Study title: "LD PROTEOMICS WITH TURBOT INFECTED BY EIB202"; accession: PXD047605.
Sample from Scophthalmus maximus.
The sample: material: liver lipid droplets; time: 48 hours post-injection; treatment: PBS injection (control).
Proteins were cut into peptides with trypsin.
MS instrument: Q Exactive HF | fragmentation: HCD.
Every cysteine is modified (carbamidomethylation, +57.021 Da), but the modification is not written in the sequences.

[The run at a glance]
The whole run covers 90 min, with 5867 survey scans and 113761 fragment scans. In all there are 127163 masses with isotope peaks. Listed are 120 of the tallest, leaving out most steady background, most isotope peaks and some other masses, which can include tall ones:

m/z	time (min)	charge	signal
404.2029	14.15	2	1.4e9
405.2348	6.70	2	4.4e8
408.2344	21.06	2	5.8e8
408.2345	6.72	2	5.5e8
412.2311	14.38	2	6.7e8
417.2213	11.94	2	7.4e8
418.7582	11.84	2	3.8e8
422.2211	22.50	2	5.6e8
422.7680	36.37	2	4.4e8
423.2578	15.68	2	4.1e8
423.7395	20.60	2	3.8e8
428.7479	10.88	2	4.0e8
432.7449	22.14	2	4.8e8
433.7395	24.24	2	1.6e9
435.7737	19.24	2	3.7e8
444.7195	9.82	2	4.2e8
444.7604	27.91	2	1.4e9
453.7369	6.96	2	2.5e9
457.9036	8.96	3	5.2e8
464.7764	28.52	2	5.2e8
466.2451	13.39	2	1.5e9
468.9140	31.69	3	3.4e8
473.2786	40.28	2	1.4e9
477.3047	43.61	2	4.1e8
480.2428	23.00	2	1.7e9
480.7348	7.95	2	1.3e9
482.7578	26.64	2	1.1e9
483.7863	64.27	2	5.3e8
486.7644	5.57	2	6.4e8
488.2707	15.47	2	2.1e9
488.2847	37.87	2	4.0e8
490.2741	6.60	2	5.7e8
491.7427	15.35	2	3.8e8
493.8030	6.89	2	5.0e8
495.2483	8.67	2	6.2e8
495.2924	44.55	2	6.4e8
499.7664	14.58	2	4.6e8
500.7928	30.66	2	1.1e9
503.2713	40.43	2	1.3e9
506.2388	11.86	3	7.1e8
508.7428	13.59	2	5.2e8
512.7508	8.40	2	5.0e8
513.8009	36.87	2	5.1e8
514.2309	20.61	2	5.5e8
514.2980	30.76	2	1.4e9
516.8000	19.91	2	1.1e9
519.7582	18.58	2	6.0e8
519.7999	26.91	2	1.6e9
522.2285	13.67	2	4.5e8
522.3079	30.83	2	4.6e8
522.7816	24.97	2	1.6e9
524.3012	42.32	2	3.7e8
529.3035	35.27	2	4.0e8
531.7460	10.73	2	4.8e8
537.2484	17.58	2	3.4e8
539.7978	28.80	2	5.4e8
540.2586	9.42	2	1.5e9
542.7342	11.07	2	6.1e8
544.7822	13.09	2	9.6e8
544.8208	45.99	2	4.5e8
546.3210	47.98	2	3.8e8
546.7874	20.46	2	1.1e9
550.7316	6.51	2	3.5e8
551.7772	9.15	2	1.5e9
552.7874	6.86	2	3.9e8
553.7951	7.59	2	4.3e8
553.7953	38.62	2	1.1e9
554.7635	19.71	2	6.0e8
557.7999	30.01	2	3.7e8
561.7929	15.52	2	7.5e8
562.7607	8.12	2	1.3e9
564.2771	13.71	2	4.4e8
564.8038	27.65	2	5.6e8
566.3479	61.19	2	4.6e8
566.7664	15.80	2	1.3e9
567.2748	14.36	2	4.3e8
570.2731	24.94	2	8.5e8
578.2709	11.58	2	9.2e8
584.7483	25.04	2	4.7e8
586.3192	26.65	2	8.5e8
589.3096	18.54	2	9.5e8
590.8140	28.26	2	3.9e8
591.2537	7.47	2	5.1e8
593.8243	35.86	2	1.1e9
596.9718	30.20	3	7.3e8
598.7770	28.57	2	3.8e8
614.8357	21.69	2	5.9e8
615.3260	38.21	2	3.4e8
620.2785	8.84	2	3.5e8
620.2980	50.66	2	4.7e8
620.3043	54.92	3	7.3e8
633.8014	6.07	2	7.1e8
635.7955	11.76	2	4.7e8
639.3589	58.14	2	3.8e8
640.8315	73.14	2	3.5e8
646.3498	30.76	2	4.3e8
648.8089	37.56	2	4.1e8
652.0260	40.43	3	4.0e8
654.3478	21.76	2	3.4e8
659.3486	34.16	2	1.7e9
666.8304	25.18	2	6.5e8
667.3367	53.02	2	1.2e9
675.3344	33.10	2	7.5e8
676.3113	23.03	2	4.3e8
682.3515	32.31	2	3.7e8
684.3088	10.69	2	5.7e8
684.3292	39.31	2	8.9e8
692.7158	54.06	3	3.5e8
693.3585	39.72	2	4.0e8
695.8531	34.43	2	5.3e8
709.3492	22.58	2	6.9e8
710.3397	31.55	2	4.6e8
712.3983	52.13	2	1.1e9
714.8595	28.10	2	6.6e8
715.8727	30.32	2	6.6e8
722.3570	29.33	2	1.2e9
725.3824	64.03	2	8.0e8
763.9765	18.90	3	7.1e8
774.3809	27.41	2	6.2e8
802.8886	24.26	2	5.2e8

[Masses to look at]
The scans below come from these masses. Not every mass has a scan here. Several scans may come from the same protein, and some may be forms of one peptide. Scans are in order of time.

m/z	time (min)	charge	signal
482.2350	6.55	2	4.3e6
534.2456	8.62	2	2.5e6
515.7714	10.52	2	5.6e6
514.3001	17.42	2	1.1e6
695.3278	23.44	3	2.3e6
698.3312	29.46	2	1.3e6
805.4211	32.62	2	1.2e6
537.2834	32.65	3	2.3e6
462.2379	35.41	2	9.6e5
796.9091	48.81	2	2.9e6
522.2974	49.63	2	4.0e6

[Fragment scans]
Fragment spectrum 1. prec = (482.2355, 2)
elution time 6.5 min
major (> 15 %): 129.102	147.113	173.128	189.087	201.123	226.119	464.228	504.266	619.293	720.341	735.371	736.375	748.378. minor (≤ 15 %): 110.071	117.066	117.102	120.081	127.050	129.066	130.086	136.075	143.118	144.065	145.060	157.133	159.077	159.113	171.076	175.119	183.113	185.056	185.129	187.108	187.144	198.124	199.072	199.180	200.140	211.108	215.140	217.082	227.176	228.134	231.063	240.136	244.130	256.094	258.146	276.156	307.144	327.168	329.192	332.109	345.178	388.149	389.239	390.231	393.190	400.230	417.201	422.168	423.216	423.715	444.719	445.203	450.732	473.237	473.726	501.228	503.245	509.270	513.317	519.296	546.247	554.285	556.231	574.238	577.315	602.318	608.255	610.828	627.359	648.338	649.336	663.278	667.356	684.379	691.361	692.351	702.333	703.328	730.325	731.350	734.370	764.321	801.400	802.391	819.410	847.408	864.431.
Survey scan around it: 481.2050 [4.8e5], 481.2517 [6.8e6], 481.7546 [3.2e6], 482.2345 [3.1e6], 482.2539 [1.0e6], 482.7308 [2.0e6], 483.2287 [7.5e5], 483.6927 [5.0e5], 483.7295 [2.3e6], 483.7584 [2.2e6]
Interpreted peaks: no ion series assigned
First choice: no reliable match

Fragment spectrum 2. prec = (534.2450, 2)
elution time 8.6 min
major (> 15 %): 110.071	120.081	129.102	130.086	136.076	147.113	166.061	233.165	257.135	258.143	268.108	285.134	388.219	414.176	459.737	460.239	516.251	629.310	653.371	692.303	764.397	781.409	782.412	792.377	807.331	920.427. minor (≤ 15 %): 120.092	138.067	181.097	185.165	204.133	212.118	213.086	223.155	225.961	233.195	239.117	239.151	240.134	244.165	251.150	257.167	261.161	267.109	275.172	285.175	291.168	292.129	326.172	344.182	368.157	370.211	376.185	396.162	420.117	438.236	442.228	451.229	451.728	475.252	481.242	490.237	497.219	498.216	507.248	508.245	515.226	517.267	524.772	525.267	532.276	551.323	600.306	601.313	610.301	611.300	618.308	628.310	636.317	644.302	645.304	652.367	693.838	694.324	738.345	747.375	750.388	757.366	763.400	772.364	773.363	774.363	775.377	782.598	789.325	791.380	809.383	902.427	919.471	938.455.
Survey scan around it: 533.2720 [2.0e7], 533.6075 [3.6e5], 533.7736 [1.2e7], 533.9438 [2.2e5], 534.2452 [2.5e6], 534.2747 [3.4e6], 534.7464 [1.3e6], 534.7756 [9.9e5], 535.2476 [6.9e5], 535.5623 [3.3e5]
Interpreted peaks: [(120.081, "imm. F"), (129.102, "y_1-H2O+"), (130.086, "y_1-NH3+"), (147.113, "y_1+"), (204.133, "y_2+"), (233.165, "a_2+"), (261.161, "b_2+"), (291.168, "y_3+"), (370.211, "y_4-H2O+"), (376.185, "b_3+"), (388.219, "y_4+"), (420.117, "int DCGS"), (475.252, "y_5+"), (532.276, "y_6+"), (692.303, "y_7+"), (789.325, "y_8-H2O+"), (807.331, "y_8+")]
First choice: FIDCGSPSGK (0.99)
Protein: NPC intracellular cholesterol transporter 2 (LOC118285670, A0A8D2ZSL6)

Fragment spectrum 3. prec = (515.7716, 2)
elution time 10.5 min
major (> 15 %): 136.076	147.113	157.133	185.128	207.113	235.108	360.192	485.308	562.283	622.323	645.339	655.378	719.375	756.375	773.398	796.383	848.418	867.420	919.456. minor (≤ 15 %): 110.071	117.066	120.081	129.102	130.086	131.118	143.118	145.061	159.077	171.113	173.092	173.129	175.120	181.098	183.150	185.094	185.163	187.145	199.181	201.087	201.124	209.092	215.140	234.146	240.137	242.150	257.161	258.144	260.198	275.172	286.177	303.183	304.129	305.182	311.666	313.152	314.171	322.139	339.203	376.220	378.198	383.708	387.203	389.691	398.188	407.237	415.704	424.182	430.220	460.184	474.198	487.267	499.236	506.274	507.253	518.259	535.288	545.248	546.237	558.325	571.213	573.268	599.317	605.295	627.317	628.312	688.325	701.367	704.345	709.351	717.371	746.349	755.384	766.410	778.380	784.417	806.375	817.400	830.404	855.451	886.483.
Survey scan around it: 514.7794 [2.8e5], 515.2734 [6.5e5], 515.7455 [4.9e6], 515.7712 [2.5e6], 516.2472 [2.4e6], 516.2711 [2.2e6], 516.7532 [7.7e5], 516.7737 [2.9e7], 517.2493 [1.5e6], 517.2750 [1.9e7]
Interpreted peaks: [(117.066, "a_2+"), (129.102, "y_1-H2O+"), (130.086, "y_1-NH3+"), (145.061, "b_2+"), (147.113, "y_1+"), (240.137, "b_3-H2O+"), (257.161, "y_2-H2O+"), (258.144, "b_3+"), (275.172, "y_2+"), (387.203, "y_6++"), (485.308, "y_4+"), (507.253, "precursor-NH3++"), (546.237, "b_5+"), (628.312, "y_5-NH3+"), (645.339, "y_5+"), (756.375, "b_7+"), (773.398, "y_6+"), (886.483, "y_7+")]
First choice: SGIQCPIQK (0.99)
Protein: NPC intracellular cholesterol transporter 2 (LOC118285670, A0A8D2ZSL6)
Further peaks fit a co-eluting peptide: YASFGEAASK (2+, m/z 515.75): y_2+ 234.146, b_2+ 235.108, y_3+ 305.182, b_3+ 322.139, y_4+ 376.220, y_6+ 562.283, y_7+ 709.351, y_8+ 796.383, y_9+ 867.420

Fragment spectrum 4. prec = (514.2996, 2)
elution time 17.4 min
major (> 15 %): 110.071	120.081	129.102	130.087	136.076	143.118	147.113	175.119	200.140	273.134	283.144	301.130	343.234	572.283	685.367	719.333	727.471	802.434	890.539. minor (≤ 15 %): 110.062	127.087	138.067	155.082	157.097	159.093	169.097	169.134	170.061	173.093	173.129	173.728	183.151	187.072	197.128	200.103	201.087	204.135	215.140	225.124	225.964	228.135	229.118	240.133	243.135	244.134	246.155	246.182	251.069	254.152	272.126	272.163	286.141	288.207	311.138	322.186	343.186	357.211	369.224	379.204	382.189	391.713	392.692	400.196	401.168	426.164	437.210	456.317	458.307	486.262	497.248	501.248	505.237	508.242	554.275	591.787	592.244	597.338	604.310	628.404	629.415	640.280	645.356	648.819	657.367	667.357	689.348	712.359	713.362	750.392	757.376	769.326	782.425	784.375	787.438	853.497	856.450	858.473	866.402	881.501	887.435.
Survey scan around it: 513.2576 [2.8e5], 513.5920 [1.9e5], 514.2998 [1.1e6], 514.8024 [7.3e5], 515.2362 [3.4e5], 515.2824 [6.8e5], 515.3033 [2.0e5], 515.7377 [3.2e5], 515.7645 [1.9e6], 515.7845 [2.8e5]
Interpreted peaks: [(110.071, "imm. H"), (129.102, "y_1-H2O+"), (130.087, "y_1-NH3+"), (136.076, "imm. Y"), (147.113, "y_1+"), (155.082, "int TA-H2O"), (169.134, "int PV-CO"), (173.093, "int TA"), (197.128, "int PV"), (246.182, "y_2+"), (254.152, "int VTA-H2O"), (272.163, "int VTA"), (273.134, "a_2+"), (301.130, "b_2+"), (343.186, "b_6++"), (343.234, "y_3+"), (382.189, "b_3-H2O+"), (391.713, "b_7++"), (400.196, "b_3+"), (456.317, "y_4+"), (501.248, "b_4+"), (554.275, "b_5-H2O+"), (572.283, "b_5+"), (628.404, "y_6+"), (667.357, "b_6-H2O+"), (685.367, "b_6+"), (727.471, "y_7+"), (782.425, "b_7+"), (853.497, "a_8+"), (881.501, "b_8+"), (890.539, "y_8+")]
First choice: HYVTALPVK (0.99)
Protein: NPC intracellular cholesterol transporter 2 (LOC118285670, A0A8D2ZSL6)

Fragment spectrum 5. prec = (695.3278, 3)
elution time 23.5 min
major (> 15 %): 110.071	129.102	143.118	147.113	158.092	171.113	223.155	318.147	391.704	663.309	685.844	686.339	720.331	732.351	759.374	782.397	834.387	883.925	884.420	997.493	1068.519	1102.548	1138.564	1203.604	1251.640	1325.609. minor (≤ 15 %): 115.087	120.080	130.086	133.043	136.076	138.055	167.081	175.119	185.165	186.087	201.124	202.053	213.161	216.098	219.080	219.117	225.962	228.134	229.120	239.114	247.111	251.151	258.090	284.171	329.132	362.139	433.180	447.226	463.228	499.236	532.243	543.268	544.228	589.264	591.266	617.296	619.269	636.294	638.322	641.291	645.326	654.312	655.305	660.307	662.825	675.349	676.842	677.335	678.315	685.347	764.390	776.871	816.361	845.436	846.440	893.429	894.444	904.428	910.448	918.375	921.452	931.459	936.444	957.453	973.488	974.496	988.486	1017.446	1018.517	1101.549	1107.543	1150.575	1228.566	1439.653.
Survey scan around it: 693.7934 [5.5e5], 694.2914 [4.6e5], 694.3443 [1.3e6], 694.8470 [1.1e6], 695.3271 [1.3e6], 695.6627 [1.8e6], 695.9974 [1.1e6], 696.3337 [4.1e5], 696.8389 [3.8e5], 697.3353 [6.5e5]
Interpreted peaks: [(110.071, "imm. H"), (129.102, "y_1-H2O+"), (130.086, "y_1-NH3+"), (133.043, "imm. C(cam)"), (143.118, "a_2+"), (147.113, "y_1+"), (171.113, "b_2+"), (201.124, "int DI-CO"), (216.098, "int SQ"), (219.080, "int AM[Oxidation]"), (219.117, "int M[Oxidation]V-CO"), (223.155, "int LH-CO"), (228.134, "int IN"), (229.120, "int DI"), (247.111, "int M[Oxidation]V"), (251.151, "int LH"), (258.090, "int PC"), (284.171, "y_2+"), (318.147, "b_3+"), (362.139, "int M[Oxidation]VD"), (391.704, "y_6++"), (447.226, "y_7-NH3++"), (499.236, "int PCQL"), (532.243, "b_5+"), (636.294, "int PCQLH"), (645.326, "b_6+"), (654.312, "y_11-H2O++"), (663.309, "y_11++"), (685.347, "y_5+"), (720.331, "y_12++"), (759.374, "b_7+"), (776.871, "y_13++"), (782.397, "y_6+"), (834.387, "y_14++"), (883.925, "y_15++"), (884.420, "y_15++ 13C"), (893.429, "y_7-NH3+"), (910.448, "y_7+"), (997.493, "y_8+"), (1068.519, "y_9+"), (1228.566, "y_10+"), (1325.609, "y_11+"), (1439.653, "y_12+")]
First choice: VAM[Oxidation]VDINPCASQPCQLHK (0.99)
Protein: NPC intracellular cholesterol transporter 2 (LOC118285670, A0A8D2ZSL6)

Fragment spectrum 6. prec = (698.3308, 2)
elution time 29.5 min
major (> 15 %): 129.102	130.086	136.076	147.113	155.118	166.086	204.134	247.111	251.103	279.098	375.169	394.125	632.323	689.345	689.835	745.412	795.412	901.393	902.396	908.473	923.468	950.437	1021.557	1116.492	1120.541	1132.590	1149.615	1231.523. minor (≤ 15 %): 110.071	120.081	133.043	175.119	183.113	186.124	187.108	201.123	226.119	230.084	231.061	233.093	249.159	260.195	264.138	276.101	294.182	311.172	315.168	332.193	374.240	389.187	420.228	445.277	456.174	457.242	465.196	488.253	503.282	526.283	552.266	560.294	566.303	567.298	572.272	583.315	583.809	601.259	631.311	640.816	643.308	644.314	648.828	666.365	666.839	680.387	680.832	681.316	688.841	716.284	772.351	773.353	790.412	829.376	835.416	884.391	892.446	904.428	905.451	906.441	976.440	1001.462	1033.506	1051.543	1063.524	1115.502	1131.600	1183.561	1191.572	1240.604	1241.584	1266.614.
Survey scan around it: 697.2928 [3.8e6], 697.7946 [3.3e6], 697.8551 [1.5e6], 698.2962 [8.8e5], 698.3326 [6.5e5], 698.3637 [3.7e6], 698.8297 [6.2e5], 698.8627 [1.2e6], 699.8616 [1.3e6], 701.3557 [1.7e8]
Interpreted peaks: [(120.081, "imm. F"), (129.102, "y_1-H2O+"), (130.086, "y_1-NH3+"), (133.043, "imm. C(cam)"), (147.113, "y_1+"), (231.061, "b_2+"), (260.195, "y_2+"), (420.228, "y_3+"), (456.174, "b_4-NH3+"), (526.283, "y_8++"), (567.298, "y_4+"), (583.315, "y_9++"), (601.259, "b_5+"), (640.816, "y_10++"), (680.387, "y_5+"), (716.284, "b_6+"), (795.412, "y_6+"), (829.376, "b_7+"), (905.451, "y_7-H2O+"), (906.441, "y_7-NH3+"), (923.468, "y_7+"), (976.440, "b_8+"), (1051.543, "y_8+"), (1231.523, "b_10-H2O+")]
First choice: DDNKQDLFCIK (0.99)
Protein: NPC intracellular cholesterol transporter 2 (LOC118285670, A0A8D2ZSL6)
Further peaks fit a co-eluting peptide: VM[Oxidation]QLYLEEQVK (2+, m/z 698.36): b_2+ 247.111, y_3+ 374.240, b_3+ 375.169, b_4+ 488.253, y_4+ 503.282, y_5+ 632.323, y_6+ 745.412, y_7+ 908.473, y_8+ 1021.557, y_9+ 1149.615

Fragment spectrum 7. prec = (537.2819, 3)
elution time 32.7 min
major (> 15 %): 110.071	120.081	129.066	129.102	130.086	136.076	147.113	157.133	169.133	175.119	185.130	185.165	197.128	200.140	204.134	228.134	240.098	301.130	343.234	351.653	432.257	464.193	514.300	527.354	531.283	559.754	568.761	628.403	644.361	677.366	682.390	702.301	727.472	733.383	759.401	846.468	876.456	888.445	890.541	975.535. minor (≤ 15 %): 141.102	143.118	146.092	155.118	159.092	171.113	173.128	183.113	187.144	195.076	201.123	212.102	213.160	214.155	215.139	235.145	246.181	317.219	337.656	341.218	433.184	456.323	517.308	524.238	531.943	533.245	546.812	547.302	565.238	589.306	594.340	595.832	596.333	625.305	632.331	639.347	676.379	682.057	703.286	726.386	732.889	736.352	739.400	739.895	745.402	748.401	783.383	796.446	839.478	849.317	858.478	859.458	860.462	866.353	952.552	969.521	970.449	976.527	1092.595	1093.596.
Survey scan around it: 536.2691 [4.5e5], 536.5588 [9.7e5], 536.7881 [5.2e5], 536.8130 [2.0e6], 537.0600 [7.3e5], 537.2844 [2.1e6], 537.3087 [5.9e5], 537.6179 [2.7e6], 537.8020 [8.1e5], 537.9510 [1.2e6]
Relative to scan 4, this peptide measures about 582.24 Da heavier. The peaks in common include scan 4's y_1+, y_2+, y_3+, y_4+, y_6+, y_7+ and y_8+.
Interpreted peaks: [(110.071, "imm. H"), (129.102, "y_1-H2O+"), (130.086, "y_1-NH3+"), (136.076, "imm. Y"), (147.113, "y_1+"), (240.098, "b_2-NH3+"), (246.181, "y_2+"), (343.234, "y_3+"), (351.653, "b_5-H2O++"), (433.184, "b_6-H2O++"), (456.323, "y_4+"), (464.193, "int YYH"), (514.300, "y_9++"), (527.354, "y_5+"), (531.283, "precursor-H2O+++"), (533.245, "b_8-H2O++"), (565.238, "b_4-H2O+"), (568.761, "b_9-H2O++"), (595.832, "y_10++"), (596.333, "y_10++ 13C"), (625.305, "b_10-H2O++"), (628.403, "y_6+"), (677.366, "y_11++"), (702.301, "b_5-H2O+"), (703.286, "b_5-NH3+"), (727.472, "y_7+"), (866.353, "b_6-NH3+"), (890.541, "y_8+")]
First choice: QQYYHYVTALPVK (0.99)
Protein: NPC intracellular cholesterol transporter 2 (LOC118285670, A0A8D2ZSL6)

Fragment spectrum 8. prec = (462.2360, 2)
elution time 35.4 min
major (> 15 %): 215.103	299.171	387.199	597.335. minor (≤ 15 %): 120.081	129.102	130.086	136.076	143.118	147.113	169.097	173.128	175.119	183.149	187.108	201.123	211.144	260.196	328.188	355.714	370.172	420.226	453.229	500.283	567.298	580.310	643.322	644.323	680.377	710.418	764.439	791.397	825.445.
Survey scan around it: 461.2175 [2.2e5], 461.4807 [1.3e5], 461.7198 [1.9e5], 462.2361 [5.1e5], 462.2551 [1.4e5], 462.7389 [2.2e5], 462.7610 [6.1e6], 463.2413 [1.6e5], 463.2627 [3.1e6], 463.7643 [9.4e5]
Relative to scan 6, the neutral mass is about 472.19 Da lighter. The peaks in common include scan 6's y_1+, y_2+, y_3+, y_4+ and y_5+.
Interpreted peaks: [(120.081, "imm. F"), (129.102, "y_1-H2O+"), (130.086, "y_1-NH3+"), (147.113, "y_1+"), (260.196, "y_2+"), (420.226, "y_3+"), (453.229, "precursor-H2O++"), (567.298, "y_4+"), (680.377, "y_5+")]
First choice: QDLFCIK (0.90)
Protein: NPC intracellular cholesterol transporter 2 (LOC118285670, A0A8D2ZSL6)

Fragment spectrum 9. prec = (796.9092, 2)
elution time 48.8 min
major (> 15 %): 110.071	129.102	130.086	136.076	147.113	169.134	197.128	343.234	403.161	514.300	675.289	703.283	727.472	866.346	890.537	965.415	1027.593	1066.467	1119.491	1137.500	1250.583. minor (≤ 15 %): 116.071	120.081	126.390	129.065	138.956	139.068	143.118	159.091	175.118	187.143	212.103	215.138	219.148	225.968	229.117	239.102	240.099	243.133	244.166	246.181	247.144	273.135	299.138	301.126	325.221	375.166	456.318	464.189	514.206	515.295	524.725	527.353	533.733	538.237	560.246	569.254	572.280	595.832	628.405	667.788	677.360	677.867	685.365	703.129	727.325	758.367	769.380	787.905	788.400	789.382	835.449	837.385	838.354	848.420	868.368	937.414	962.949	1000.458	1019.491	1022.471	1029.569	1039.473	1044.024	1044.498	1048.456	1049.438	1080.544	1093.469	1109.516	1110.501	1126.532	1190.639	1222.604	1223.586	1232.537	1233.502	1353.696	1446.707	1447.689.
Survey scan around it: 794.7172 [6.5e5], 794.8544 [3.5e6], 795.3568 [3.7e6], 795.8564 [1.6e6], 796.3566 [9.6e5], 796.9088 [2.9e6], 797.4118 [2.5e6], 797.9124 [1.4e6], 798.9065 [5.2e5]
Relative to scan 7, this peptide measures about 17.02 Da lighter. Recurring here: that scan's y_4+, y_5+, y_6+, y_7+, y_8+, y_9++, y_10++ and y_11++.
Interpreted peaks: [(110.071, "imm. H"), (129.102, "y_1-H2O+"), (130.086, "y_1-NH3+"), (136.076, "imm. Y"), (147.113, "y_1+"), (169.134, "int PV-CO"), (197.128, "int PV"), (212.103, "a_2+"), (240.099, "b_2+"), (246.181, "y_2+"), (325.221, "y_3-H2O+"), (343.234, "y_3+"), (375.166, "a_3+"), (403.161, "b_3+"), (456.318, "y_4+"), (514.300, "y_9++"), (524.725, "b_8-H2O++"), (527.353, "y_5+"), (533.733, "b_8++"), (560.246, "b_9-H2O++"), (569.254, "b_9++"), (595.832, "y_10++"), (628.405, "y_6+"), (675.289, "a_5+"), (677.360, "y_11++"), (677.867, "y_11++ 13C"), (703.283, "b_5+"), (727.472, "y_7+"), (787.905, "precursor-H2O++"), (788.400, "precursor-NH3++"), (838.354, "a_6+"), (866.346, "b_6+"), (890.537, "y_8+"), (937.414, "a_7+"), (965.415, "b_7+"), (1027.593, "y_9+"), (1048.456, "b_8-H2O+"), (1049.438, "b_8-NH3+"), (1066.467, "b_8+"), (1119.491, "b_9-H2O+"), (1137.500, "b_9+"), (1250.583, "b_10+"), (1446.707, "b_12+")]
First choice: [Gln->pyro-Glu]-QQYYHYVTALPVK (0.99)
Protein: NPC intracellular cholesterol transporter 2 (LOC118285670, A0A8D2ZSL6)

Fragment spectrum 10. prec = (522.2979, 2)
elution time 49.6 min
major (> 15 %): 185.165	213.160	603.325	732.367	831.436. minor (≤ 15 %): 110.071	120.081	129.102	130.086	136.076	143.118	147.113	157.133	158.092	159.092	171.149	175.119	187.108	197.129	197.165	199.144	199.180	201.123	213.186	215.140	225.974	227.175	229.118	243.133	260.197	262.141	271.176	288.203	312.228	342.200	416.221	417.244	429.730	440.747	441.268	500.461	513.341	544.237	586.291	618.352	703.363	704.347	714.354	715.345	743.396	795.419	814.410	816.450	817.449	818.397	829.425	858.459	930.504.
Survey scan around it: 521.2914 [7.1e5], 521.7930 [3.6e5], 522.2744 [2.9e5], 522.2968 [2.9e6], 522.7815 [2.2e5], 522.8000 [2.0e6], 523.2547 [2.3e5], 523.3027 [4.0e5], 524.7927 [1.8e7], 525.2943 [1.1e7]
Interpreted peaks: [(158.092, "y_1-NH3+"), (159.092, "imm. W"), (171.149, "int VV-CO"), (175.119, "y_1+"), (185.165, "a_2+"), (199.144, "int VV"), (201.123, "int VE-CO"), (213.160, "b_2+"), (215.140, "int EL-CO"), (229.118, "int VE"), (243.133, "int EL"), (271.176, "y_2-NH3+"), (288.203, "y_2+"), (312.228, "b_3+"), (416.221, "y_6++"), (417.244, "y_3+"), (441.268, "b_4+"), (544.237, "int VEWE"), (603.325, "y_4+"), (714.354, "y_5-H2O+"), (715.345, "y_5-NH3+"), (732.367, "y_5+"), (814.410, "y_6-NH3+"), (831.436, "y_6+"), (930.504, "y_7+")]
First choice: LVVEWELR (0.99)
Protein: NPC intracellular cholesterol transporter 2 (LOC118285670, A0A8D2ZSL6)

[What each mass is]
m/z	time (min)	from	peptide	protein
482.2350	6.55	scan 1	not assigned	-
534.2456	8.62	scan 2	FIDCGSPSGK	NPC intracellular cholesterol transporter 2 (A0A8D2ZSL6)
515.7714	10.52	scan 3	SGIQCPIQK	NPC intracellular cholesterol transporter 2 (A0A8D2ZSL6)
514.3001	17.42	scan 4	HYVTALPVK	NPC intracellular cholesterol transporter 2 (A0A8D2ZSL6)
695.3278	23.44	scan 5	VAM[Oxidation]VDINPCASQPCQLHK	NPC intracellular cholesterol transporter 2 (A0A8D2ZSL6)
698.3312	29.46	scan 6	DDNKQDLFCIK	NPC intracellular cholesterol transporter 2 (A0A8D2ZSL6)
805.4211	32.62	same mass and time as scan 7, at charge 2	QQYYHYVTALPVK	NPC intracellular cholesterol transporter 2 (A0A8D2ZSL6)
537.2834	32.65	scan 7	QQYYHYVTALPVK	NPC intracellular cholesterol transporter 2 (A0A8D2ZSL6)
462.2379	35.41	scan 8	QDLFCIK	NPC intracellular cholesterol transporter 2 (A0A8D2ZSL6)
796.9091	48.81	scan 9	[Gln->pyro-Glu]-QQYYHYVTALPVK	NPC intracellular cholesterol transporter 2 (A0A8D2ZSL6)
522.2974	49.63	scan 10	LVVEWELR	NPC intracellular cholesterol transporter 2 (A0A8D2ZSL6)

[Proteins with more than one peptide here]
- Scans 2, 3, 4, 5, 6, 7, 8, 9 and 10: 8 peptides of NPC intracellular cholesterol transporter 2 (LOC118285670, A0A8D2ZSL6). These scans cover residues 35-62, 106-127 and 135-153 of its 160 residues.